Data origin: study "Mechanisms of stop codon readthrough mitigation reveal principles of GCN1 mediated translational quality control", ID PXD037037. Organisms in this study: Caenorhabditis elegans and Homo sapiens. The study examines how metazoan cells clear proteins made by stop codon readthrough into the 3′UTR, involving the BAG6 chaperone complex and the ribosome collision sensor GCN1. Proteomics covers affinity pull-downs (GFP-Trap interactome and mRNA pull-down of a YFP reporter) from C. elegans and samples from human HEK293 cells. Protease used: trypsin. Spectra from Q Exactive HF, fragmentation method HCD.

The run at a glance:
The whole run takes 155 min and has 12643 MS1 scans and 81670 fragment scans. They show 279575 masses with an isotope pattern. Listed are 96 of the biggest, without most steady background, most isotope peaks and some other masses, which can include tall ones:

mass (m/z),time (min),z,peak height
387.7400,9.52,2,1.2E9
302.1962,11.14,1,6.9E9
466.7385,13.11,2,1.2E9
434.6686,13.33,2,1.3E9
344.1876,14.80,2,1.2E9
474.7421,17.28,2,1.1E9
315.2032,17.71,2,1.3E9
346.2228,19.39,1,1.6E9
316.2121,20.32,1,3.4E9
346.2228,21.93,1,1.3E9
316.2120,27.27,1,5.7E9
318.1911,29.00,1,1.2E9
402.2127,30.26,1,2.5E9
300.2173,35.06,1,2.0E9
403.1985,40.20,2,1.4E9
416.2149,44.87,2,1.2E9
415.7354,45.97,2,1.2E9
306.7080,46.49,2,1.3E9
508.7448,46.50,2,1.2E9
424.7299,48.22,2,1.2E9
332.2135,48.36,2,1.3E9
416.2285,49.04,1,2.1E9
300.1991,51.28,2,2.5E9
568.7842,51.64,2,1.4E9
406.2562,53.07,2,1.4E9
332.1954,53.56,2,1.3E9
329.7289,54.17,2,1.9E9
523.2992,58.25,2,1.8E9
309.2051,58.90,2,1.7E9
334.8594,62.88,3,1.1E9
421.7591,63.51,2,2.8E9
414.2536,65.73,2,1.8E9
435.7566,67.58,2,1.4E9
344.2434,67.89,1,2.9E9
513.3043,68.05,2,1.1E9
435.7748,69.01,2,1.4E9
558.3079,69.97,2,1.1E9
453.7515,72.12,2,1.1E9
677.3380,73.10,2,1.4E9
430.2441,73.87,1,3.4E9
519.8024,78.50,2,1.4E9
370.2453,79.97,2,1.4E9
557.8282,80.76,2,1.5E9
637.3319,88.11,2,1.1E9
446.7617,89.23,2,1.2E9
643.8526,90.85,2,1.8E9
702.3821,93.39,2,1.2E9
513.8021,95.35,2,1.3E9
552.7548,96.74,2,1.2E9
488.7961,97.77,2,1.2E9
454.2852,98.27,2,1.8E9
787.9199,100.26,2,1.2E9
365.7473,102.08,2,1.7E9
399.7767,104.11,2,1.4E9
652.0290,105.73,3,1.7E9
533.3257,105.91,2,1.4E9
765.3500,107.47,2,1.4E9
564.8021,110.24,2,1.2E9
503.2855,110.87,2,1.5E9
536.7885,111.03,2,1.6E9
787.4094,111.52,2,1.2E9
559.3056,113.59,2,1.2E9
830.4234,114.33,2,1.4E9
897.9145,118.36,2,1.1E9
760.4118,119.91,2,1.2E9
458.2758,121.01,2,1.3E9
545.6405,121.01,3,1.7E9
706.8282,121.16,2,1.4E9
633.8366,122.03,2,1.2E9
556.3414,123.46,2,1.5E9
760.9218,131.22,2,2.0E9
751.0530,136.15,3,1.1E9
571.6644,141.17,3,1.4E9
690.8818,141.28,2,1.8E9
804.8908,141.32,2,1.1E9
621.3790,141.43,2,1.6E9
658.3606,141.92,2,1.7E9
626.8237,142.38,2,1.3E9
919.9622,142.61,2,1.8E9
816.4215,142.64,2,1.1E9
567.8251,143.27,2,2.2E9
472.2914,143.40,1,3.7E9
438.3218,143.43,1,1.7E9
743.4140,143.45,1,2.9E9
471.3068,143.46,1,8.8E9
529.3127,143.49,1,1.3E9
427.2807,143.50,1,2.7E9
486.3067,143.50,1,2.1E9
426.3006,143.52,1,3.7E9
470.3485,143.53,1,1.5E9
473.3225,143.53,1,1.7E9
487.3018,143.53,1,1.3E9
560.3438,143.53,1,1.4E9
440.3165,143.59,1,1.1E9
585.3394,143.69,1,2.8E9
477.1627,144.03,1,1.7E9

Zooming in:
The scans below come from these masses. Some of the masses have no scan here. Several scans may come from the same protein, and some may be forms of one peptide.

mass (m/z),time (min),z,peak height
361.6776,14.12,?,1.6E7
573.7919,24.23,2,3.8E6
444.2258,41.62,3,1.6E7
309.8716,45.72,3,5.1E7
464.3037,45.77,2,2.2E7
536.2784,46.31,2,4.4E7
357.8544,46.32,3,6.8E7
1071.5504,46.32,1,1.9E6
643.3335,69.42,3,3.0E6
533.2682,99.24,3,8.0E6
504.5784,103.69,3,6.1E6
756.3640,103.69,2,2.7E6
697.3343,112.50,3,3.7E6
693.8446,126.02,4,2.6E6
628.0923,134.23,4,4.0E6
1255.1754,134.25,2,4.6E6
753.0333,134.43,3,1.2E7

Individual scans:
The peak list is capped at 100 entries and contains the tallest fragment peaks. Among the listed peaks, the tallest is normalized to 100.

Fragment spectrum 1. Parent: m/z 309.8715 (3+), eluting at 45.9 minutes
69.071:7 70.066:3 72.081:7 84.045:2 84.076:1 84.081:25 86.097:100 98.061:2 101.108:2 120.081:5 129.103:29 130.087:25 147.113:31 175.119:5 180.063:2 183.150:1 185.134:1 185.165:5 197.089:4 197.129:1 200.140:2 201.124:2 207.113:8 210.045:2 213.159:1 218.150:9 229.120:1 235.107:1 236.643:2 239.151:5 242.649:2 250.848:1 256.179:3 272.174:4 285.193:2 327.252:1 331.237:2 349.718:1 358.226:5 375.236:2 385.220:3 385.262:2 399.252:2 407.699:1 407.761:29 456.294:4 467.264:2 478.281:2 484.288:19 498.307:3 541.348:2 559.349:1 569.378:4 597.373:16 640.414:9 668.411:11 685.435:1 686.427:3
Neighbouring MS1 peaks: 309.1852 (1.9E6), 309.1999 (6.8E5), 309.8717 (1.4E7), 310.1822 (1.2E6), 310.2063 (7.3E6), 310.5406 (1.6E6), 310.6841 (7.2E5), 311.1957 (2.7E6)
Marked peaks: 147.113 -> y1, 218.150 -> y2, 331.237 -> y3, 559.349 -> y5, 358.226 -> y6^2+, 407.761 -> y7^2+, 213.159 -> b2, 185.134 -> b3^2+, 597.373 -> b5, 129.103 -> y1-H2O, 130.087 -> y1-NH3, 200.140 -> y2-H2O, 201.124 -> y2-NH3, 349.718 -> y6-NH3^2+, 399.252 -> y7-NH3^2+, 185.165 -> a2, 569.378 -> a5, 229.120 -> int VE, 256.179 -> int VR, 385.220 -> int RVE, 484.288 -> int VRVE, 498.307 -> int RVEL, 72.081 -> imm. V, 84.045 -> imm. E-H2O, 84.081 -> imm. K-NH3, 86.097 -> imm. L/I, 101.108 -> imm. K
Interpretation: IVRVELAK
Confidence: almost certain

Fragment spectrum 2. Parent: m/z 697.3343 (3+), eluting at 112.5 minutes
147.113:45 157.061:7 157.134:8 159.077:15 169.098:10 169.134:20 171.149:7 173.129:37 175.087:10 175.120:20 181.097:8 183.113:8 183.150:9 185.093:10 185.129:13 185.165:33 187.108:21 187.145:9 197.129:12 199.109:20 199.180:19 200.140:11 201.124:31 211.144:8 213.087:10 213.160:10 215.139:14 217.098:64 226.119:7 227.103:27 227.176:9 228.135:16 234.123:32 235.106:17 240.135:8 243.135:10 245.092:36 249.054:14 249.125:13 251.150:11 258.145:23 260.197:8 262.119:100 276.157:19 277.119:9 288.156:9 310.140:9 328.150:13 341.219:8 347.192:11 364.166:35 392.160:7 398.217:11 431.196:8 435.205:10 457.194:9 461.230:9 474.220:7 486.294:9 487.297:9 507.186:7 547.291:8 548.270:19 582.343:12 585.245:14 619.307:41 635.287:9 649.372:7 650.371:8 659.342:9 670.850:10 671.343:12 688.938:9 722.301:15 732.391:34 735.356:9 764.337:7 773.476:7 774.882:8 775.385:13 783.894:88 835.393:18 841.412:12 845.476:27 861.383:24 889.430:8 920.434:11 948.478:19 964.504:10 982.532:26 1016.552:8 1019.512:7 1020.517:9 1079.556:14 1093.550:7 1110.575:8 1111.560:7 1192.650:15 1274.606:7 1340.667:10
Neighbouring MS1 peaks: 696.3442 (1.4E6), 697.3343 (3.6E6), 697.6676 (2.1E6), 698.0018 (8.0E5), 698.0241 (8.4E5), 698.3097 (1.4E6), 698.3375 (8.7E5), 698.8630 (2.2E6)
Marked peaks: 147.113 -> y1, 276.157 -> y2, 347.192 -> y3, 461.230 -> y4, 548.270 -> y5, 619.307 -> y6, 732.391 -> y7, 845.476 -> y8, 982.532 -> y9, 1340.667 -> y12, 670.850 -> y12^2+, 735.356 -> y13^2+, 783.894 -> y14^2+, 841.412 -> y15^2+, 262.119 -> b2, 258.145 -> y2-H2O, 1093.550 -> y10-NH3, 547.291 -> y10-NH3^2+, 774.882 -> y14-H2O^2+, 775.385 -> y14-NH3^2+, 245.092 -> b2-NH3, 392.160 -> b3-NH3, 507.186 -> b4-NH3, 234.123 -> a2, 310.140 -> int PET-H2O, 328.150 -> int PET, 457.194 -> int PETE
Interpretation: FNFDPETEQHLIASNAEK
Confidence: almost certain

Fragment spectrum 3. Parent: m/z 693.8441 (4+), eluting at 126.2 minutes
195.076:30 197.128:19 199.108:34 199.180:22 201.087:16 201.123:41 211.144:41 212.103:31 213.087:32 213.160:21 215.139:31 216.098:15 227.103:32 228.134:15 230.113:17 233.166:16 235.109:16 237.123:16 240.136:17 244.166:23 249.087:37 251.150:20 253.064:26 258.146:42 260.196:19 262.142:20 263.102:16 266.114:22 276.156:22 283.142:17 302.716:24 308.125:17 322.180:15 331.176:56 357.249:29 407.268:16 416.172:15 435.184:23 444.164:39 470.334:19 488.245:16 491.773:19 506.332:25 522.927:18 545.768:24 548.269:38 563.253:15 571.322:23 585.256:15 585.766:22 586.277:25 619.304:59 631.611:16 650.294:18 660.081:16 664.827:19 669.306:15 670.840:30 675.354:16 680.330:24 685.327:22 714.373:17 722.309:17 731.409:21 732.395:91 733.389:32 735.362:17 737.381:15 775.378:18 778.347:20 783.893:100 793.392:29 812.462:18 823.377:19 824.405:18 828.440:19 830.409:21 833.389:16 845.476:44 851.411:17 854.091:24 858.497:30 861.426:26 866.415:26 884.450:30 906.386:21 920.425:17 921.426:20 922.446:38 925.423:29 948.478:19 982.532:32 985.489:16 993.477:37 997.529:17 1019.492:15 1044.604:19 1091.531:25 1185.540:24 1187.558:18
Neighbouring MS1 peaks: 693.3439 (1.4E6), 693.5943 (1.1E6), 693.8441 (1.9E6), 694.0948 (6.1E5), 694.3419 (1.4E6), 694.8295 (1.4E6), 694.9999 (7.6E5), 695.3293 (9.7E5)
Marked peaks: 276.156 -> y2, 548.269 -> y5, 619.304 -> y6, 732.395 -> y7, 845.476 -> y8, 982.532 -> y9, 491.773 -> y9^2+, 670.840 -> y12^2+, 735.362 -> y13^2+, 783.893 -> y14^2+, 522.927 -> y14^3+, 664.827 -> y23^4+, 212.103 -> b2, 283.142 -> b3, 828.440 -> b7, 680.330 -> b17^3+, 258.146 -> y2-H2O, 714.373 -> y7-H2O, 775.378 -> y14-NH3^2+, 195.076 -> b2-NH3, 266.114 -> b3-NH3, 1187.558 -> b10-NH3, 585.256 -> int PETEQ, 722.309 -> int PETEQH
Interpretation: NPAEIRFNFDPETEQHLIASNAEK as its M+2 isotope
Confidence: almost certain

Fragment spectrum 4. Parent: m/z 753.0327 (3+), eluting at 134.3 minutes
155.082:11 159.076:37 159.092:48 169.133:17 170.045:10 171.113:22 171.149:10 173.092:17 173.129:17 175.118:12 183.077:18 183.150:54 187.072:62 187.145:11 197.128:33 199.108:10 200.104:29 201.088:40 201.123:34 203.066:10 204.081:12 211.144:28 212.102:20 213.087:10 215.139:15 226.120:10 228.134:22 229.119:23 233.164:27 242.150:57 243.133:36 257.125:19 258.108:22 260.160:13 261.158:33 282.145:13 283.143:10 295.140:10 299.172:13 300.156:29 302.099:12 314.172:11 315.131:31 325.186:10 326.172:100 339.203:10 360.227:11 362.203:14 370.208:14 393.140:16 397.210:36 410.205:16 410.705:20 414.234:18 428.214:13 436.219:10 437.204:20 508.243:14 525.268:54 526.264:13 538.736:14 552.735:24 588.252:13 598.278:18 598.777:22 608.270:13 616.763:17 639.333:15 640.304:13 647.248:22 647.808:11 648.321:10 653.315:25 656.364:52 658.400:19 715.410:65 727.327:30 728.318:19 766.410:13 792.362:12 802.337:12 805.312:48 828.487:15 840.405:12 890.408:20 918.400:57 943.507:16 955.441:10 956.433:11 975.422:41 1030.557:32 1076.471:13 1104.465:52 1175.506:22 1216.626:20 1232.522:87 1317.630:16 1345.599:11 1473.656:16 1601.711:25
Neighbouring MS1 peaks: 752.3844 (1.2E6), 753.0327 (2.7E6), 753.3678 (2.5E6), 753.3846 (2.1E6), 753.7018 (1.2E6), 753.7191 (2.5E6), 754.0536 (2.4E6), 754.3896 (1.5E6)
Marked peaks: no assignments
Interpretation: unidentified

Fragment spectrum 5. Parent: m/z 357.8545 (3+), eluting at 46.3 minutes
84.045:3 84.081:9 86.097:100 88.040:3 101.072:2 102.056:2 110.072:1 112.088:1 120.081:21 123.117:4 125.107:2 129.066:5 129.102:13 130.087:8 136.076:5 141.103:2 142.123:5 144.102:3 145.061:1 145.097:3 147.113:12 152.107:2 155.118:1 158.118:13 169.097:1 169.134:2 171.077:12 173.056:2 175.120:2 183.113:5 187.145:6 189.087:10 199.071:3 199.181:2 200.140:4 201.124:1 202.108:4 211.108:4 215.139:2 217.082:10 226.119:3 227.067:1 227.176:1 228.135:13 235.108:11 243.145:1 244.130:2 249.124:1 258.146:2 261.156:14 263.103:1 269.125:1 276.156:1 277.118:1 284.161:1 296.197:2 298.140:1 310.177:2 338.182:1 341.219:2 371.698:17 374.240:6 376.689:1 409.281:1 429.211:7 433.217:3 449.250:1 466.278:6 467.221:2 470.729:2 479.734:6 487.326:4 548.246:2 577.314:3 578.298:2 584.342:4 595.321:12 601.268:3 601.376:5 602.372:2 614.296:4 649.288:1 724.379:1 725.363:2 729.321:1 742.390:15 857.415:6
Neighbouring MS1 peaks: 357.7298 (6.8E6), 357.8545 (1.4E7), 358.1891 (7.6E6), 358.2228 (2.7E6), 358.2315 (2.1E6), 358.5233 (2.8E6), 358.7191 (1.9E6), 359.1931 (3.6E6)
Marked peaks: 147.113 -> y1, 310.177 -> y2, 466.278 -> y3, 595.321 -> y4, 742.390 -> y5, 371.698 -> y5^2+, 857.415 -> y6, 429.211 -> y6^2+, 479.734 -> y7^2+, 215.139 -> b2, 129.102 -> y1-H2O, 130.087 -> y1-NH3, 449.250 -> y3-NH3, 577.314 -> y4-H2O, 578.298 -> y4-NH3, 724.379 -> y5-H2O, 725.363 -> y5-NH3, 470.729 -> y7-H2O^2+, 187.145 -> a2, 189.087 -> int TD-CO, 199.071 -> int TD-H2O, 217.082 -> int TD, 235.108 -> int DF-CO, 249.124 -> int FE-CO, 263.103 -> int DF, 277.118 -> int FE, 433.217 -> int FER, 548.246 -> int DFER, 84.045 -> imm. E-H2O, 84.081 -> imm. K-NH3, 86.097 -> imm. L/I, 88.040 -> imm. D, 102.056 -> imm. E, 112.088 -> imm. R-NH3, 120.081 -> imm. F, 136.076 -> imm. Y
Interpretation: LTDFERYK
Confidence: almost certain

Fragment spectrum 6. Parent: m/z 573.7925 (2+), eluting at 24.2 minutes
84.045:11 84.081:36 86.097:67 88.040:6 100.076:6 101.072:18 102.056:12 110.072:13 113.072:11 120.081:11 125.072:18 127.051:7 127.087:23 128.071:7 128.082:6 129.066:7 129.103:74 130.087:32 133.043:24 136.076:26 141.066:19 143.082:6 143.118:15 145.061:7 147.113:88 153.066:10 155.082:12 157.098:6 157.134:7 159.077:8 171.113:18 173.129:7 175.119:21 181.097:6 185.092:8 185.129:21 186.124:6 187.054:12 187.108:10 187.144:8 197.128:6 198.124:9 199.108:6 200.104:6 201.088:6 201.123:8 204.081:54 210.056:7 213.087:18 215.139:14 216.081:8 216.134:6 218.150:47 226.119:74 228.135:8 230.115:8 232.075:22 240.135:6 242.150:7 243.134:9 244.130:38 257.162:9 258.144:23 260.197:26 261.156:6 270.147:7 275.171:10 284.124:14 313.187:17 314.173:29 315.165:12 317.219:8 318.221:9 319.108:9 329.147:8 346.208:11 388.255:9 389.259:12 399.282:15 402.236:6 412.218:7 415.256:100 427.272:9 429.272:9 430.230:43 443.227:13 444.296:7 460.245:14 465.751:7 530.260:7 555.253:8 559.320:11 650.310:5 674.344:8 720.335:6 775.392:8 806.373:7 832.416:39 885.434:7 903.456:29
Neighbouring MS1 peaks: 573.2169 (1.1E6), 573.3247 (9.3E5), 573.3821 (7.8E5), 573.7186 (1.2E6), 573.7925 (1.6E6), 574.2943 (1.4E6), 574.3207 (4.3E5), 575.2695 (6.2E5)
Marked peaks: 147.113 -> y1, 275.171 -> y2, 346.208 -> y3, 460.245 -> y4, 559.320 -> y5, 674.344 -> y6, 775.392 -> y7, 832.416 -> y8, 903.456 -> y9, 145.061 -> b2, 244.130 -> b3, 315.165 -> b4, 129.103 -> y1-H2O, 130.087 -> y1-NH3, 257.162 -> y2-H2O, 258.144 -> y2-NH3, 443.227 -> y4-NH3, 885.434 -> y9-H2O, 127.051 -> b2-H2O, 226.119 -> b3-H2O, 216.134 -> a3, 228.135 -> int VAG, 230.115 -> int AGT, 329.147 -> int DVN, 84.045 -> imm. Q-NH3, 84.081 -> imm. K-NH3, 88.040 -> imm. D, 101.072 -> imm. Q
Interpretation: GSVAGTDVNAQK
Confidence: almost certain

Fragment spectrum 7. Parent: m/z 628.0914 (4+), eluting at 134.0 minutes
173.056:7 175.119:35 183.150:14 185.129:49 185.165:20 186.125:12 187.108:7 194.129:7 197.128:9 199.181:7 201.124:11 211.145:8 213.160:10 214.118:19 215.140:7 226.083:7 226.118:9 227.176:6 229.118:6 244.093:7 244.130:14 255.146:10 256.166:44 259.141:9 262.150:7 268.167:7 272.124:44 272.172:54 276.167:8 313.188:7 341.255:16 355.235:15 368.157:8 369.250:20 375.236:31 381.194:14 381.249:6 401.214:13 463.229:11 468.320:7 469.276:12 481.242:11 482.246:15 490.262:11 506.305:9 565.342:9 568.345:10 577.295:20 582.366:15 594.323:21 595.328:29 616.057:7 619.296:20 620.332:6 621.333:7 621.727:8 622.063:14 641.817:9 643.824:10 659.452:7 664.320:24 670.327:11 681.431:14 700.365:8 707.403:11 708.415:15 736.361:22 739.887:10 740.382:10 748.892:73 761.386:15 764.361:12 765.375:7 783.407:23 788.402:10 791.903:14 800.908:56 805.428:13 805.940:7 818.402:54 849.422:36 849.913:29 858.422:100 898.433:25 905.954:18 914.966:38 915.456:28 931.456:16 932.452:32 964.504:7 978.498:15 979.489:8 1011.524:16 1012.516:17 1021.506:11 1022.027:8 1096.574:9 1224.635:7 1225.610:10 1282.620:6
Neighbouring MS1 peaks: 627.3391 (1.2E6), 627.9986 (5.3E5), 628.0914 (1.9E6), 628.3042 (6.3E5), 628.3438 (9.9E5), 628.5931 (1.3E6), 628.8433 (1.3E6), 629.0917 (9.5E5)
Marked peaks: 175.119 -> y1, 276.167 -> y2, 375.236 -> y3, 490.262 -> y4, 577.295 -> y5, 761.386 -> y7, 381.194 -> y7^2+, 818.402 -> y8, 800.908 -> y15^2+, 858.422 -> y16^2+, 914.966 -> y17^2+, 964.504 -> y18^2+, 185.129 -> b2, 256.166 -> b3, 369.250 -> b4, 468.320 -> b5, 582.366 -> b6, 681.431 -> b7, 259.141 -> y2-NH3, 791.903 -> y15-H2O^2+, 849.422 -> y16-H2O^2+, 849.913 -> y16-NH3^2+, 905.954 -> y17-H2O^2+, 1012.516 -> y19-H2O^2+, 341.255 -> a4, 173.056 -> int DG, 185.165 -> int IV-CO, 186.125 -> int VN-CO, 201.124 -> int VT, 213.160 -> int IV, 214.118 -> int VN, 229.118 -> int ID, 272.124 -> int PSS, 313.188 -> int VNV, 355.235 -> int AAIV
Interpretation: LAAIVNVIDGNRVQIDGPSSDVTR
Confidence: almost certain

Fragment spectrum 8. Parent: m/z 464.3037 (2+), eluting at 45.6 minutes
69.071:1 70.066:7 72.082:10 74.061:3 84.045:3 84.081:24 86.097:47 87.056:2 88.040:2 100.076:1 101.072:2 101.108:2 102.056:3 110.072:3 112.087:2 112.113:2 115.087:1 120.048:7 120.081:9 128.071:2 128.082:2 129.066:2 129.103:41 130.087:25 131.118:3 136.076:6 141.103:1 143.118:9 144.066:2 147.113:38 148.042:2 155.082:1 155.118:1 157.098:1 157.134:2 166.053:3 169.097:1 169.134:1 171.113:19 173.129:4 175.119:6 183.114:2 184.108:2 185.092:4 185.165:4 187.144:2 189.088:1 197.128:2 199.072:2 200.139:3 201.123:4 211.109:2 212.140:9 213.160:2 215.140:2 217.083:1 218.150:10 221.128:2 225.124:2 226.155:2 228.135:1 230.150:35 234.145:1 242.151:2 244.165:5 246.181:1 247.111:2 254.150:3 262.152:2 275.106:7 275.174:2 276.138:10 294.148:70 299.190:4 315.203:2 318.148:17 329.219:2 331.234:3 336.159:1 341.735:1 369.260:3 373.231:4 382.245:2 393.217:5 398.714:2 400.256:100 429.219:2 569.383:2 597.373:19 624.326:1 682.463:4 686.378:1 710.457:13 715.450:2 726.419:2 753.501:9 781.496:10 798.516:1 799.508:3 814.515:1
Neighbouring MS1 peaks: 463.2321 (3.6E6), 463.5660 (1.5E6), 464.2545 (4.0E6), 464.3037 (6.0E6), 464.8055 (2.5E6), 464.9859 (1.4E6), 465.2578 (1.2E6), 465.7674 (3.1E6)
The same neutral mass as scan 1, at another charge and at about the same time. Recurring here: that scan's b2, b5, y1, y2 and y3.
Marked peaks: 147.113 -> y1, 218.150 -> y2, 331.234 -> y3, 715.450 -> y6, 814.515 -> y7, 213.160 -> b2, 369.260 -> b3, 597.373 -> b5, 299.190 -> b5^2+, 710.457 -> b6, 781.496 -> b7, 129.103 -> y1-H2O, 130.087 -> y1-NH3, 200.139 -> y2-H2O, 201.123 -> y2-NH3, 226.155 -> b4-NH3^2+, 382.245 -> b7-H2O^2+, 185.165 -> a2, 682.463 -> a6, 753.501 -> a7, 72.082 -> imm. V, 84.045 -> imm. E-H2O, 84.081 -> imm. K-NH3, 86.097 -> imm. L/I, 101.108 -> imm. K, 102.056 -> imm. E, 112.087 -> imm. R-NH3
Interpretation: IVRVELAK
Confidence: almost certain

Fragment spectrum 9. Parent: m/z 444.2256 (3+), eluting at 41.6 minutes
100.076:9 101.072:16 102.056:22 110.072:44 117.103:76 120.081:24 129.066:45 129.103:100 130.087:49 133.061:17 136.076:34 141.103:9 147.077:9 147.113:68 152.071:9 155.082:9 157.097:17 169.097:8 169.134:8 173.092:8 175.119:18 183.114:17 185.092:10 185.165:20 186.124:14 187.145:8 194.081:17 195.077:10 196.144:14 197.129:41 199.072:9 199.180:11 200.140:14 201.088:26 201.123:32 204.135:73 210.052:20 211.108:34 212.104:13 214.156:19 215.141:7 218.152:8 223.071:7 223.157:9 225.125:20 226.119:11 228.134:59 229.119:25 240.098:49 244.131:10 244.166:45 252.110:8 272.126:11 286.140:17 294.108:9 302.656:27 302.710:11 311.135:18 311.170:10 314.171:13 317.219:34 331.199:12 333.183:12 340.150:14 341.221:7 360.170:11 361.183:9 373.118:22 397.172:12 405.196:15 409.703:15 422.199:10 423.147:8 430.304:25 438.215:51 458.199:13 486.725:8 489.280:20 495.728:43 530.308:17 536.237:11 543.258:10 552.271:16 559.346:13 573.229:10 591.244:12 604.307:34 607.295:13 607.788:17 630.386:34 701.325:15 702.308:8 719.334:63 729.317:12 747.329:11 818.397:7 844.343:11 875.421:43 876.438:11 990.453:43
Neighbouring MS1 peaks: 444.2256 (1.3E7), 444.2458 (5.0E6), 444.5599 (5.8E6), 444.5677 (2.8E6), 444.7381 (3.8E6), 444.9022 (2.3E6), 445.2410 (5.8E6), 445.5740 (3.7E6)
Marked peaks: 175.119 -> y1, 361.183 -> y6^2+, 818.397 -> y7, 409.703 -> y7^2+, 875.421 -> y8, 438.215 -> y8^2+, 990.453 -> y9, 495.728 -> y9^2+, 552.271 -> y10^2+, 228.134 -> b2, 341.221 -> b3, 486.725 -> y9-H2O^2+, 543.258 -> y10-H2O^2+, 607.295 -> y11-H2O^2+, 607.788 -> y11-NH3^2+, 211.108 -> b2-NH3, 200.140 -> a2, 101.072 -> imm. Q
Interpretation: VQIDGPSSD[Carbamidomethyl]VTR
Confidence: about even

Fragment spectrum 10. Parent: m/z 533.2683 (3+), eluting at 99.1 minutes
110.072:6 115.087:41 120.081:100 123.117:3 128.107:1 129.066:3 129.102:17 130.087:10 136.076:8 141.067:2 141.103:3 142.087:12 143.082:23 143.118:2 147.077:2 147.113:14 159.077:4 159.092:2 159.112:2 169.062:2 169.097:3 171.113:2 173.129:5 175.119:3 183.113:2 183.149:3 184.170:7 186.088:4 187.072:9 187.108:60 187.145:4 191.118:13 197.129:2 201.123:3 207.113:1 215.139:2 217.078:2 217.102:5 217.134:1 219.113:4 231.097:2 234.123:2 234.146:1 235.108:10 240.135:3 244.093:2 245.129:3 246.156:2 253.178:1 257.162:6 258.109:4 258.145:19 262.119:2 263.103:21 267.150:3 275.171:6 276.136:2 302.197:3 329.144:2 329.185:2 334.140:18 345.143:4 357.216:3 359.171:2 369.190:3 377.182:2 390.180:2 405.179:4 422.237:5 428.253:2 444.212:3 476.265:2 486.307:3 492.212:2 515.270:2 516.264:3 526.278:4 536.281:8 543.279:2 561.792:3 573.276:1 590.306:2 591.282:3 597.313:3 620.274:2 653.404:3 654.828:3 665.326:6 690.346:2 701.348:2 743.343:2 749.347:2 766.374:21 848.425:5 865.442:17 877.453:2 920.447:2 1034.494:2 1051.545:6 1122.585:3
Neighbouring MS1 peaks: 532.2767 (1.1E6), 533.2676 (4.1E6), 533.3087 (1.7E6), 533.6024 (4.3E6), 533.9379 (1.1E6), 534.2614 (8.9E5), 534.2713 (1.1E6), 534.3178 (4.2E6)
Marked peaks: 147.113 -> y1, 275.171 -> y2, 422.237 -> y3, 536.281 -> y4, 665.326 -> y5, 766.374 -> y6, 865.442 -> y7, 1051.545 -> y8, 526.278 -> y8^2+, 1122.585 -> y9, 561.792 -> y9^2+, 597.313 -> y10^2+, 654.828 -> y11^2+, 143.082 -> b2, 405.179 -> b4, 129.102 -> y1-H2O, 130.087 -> y1-NH3, 257.162 -> y2-H2O, 258.145 -> y2-NH3, 749.347 -> y6-NH3, 848.425 -> y7-NH3, 115.087 -> a2, 377.182 -> a4, 159.077 -> int DA-CO, 173.129 -> int VT-CO, 183.113 -> int VT-H2O, 187.072 -> int DA, 191.118 -> int AF-CO, 201.123 -> int VT, 219.113 -> int AF, 231.097 -> int TE, 234.123 -> int NF-CO, 235.108 -> int FD-CO, 244.093 -> int EN, 258.109 -> int DAA, 262.119 -> int NF, 263.103 -> int FD, 276.136 -> int FQ, 329.185 -> int AAK[Carboxymethyl], 334.140 -> int AFD, 345.143 -> int TEN, 357.216 -> int AK[Carboxymethyl]V, 390.180 -> int NFQ, 428.253 -> int AAK[Carboxymethyl]V, 444.212 -> int DAAK[Carboxymethyl], 492.212 -> int TENF, 516.264 -> int K[Carboxymethyl]VTE, 120.081 -> imm. F
Interpretation: AAFDAAK[Carboxymethyl]VTENFQK
Confidence: more likely than not

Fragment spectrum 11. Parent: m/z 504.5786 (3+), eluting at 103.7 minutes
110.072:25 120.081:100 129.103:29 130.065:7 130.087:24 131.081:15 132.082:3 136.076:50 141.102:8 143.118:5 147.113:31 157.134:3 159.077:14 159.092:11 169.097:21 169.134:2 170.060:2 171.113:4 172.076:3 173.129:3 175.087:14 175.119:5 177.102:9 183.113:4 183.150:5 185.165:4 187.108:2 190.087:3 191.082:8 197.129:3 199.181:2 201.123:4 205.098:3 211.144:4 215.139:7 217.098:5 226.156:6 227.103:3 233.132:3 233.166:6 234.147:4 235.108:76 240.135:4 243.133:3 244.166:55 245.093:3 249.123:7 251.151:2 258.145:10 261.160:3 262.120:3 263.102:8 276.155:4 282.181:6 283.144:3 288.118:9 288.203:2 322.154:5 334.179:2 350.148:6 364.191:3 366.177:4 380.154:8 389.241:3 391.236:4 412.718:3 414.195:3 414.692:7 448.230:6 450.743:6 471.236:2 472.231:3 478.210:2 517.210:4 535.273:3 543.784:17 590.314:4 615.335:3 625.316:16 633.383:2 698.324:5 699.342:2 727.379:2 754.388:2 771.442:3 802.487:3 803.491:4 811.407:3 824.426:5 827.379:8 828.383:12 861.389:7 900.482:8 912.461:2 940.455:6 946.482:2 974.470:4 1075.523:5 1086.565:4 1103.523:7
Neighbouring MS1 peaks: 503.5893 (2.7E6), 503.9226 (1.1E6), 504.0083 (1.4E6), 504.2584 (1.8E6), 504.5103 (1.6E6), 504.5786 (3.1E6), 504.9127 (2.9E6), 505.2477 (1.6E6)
Marked peaks: 147.113 -> y1, 276.155 -> y2, 389.241 -> y3, 615.335 -> y5, 771.442 -> y6, 900.482 -> y7, 450.743 -> y7^2+, 1086.565 -> y8, 543.784 -> y8^2+, 625.316 -> y9^2+, 263.102 -> b2, 129.103 -> y1-H2O, 130.087 -> y1-NH3, 258.145 -> y2-H2O, 535.273 -> y8-NH3^2+, 245.093 -> b2-H2O, 235.108 -> a2, 215.139 -> int EL-CO, 227.103 -> int PE, 243.133 -> int EL, 322.154 -> int YW-CO, 350.148 -> int YW, 472.231 -> int WER, 120.081 -> imm. F, 136.076 -> imm. Y, 159.092 -> imm. W
Interpretation: DFYWERPELEK
Confidence: almost certain

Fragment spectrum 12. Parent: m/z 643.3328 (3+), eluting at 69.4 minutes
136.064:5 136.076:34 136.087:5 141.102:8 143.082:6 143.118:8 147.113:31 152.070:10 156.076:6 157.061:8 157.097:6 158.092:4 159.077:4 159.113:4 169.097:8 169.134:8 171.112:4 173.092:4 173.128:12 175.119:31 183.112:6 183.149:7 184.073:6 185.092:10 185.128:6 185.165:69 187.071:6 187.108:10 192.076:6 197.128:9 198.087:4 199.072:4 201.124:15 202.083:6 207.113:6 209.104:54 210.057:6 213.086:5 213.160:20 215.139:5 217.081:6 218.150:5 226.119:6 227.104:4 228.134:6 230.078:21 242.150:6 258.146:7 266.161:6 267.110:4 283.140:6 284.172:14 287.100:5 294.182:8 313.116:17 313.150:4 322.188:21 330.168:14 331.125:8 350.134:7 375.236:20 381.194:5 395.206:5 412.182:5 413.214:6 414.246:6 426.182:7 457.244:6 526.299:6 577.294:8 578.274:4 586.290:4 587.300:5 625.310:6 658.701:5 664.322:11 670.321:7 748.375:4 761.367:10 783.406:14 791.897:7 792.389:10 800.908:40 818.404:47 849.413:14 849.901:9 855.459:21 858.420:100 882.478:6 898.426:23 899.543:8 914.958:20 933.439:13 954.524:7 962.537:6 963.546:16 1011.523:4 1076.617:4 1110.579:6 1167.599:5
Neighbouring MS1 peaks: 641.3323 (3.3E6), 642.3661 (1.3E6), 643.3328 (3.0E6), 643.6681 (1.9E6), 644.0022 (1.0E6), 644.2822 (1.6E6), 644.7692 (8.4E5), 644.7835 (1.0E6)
Against scan 7, this peptide measures about 581.36 Da lighter. The peaks in common include that scan's y1, y3, y5, y7^2+, y8, y15^2+, y16^2+ and y17^2+.
Marked peaks: 175.119 -> y1, 375.236 -> y3, 577.294 -> y5, 664.322 -> y6, 761.367 -> y7, 381.194 -> y7^2+, 818.404 -> y8, 933.439 -> y9, 800.908 -> y15^2+, 858.420 -> y16^2+, 914.958 -> y17^2+, 213.160 -> b2, 882.478 -> b8, 1110.579 -> b10, 1167.599 -> b11, 158.092 -> y1-NH3, 791.897 -> y15-H2O^2+, 792.389 -> y15-NH3^2+, 849.413 -> y16-H2O^2+, 849.901 -> y16-NH3^2+, 185.165 -> a2, 287.100 -> int DGN
Interpretation: VIDGNRVQIDGPSSDVTR
Confidence: almost certain

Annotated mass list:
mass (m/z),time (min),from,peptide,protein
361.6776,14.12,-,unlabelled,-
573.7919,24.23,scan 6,GSVAGTDVNAQK,ddx-23
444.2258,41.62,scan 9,VQIDGPSSD[Carbamidomethyl]VTR (uncertain),"rpl-14, if the peptide is right"
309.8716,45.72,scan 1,IVRVELAK,rpl-14
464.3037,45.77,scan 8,IVRVELAK,rpl-14
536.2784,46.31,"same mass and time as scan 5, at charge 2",LTDFERYK,rpl-14
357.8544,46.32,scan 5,LTDFERYK,rpl-14
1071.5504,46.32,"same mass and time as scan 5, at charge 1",LTDFERYK,rpl-14
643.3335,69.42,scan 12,VIDGNRVQIDGPSSDVTR,rpl-14
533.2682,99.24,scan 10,AAFDAAK[Carboxymethyl]VTENFQK (uncertain),"rpl-14, if the peptide is right"
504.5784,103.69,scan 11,DFYWERPELEK,DUF155 domain-containing protein (G5EEZ0)
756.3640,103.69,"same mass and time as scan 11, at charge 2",DFYWERPELEK,DUF155 domain-containing protein (G5EEZ0)
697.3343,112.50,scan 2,FNFDPETEQHLIASNAEK,tgs-1
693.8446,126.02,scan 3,NPAEIRFNFDPETEQHLIASNAEK as its M+2 isotope,tgs-1
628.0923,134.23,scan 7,LAAIVNVIDGNRVQIDGPSSDVTR,rpl-14
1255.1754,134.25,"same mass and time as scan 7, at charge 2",LAAIVNVIDGNRVQIDGPSSDVTR,rpl-14
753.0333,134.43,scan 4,unlabelled,-

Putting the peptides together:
- Scans 1, 5, 7, 8 and 12: 4 peptides of Large ribosomal subunit protein eL14 (rpl-14, Q9XVE9). These scans cover residues 24-47, 104-111 and 122-129 of its 135 residues. Scans 9 and 10 may belong here too.
- Scans 2 and 3: 2 peptides of Trimethylguanosine synthase (tgs-1, Q94013). These scans cover residues 314-337 of its 566 residues.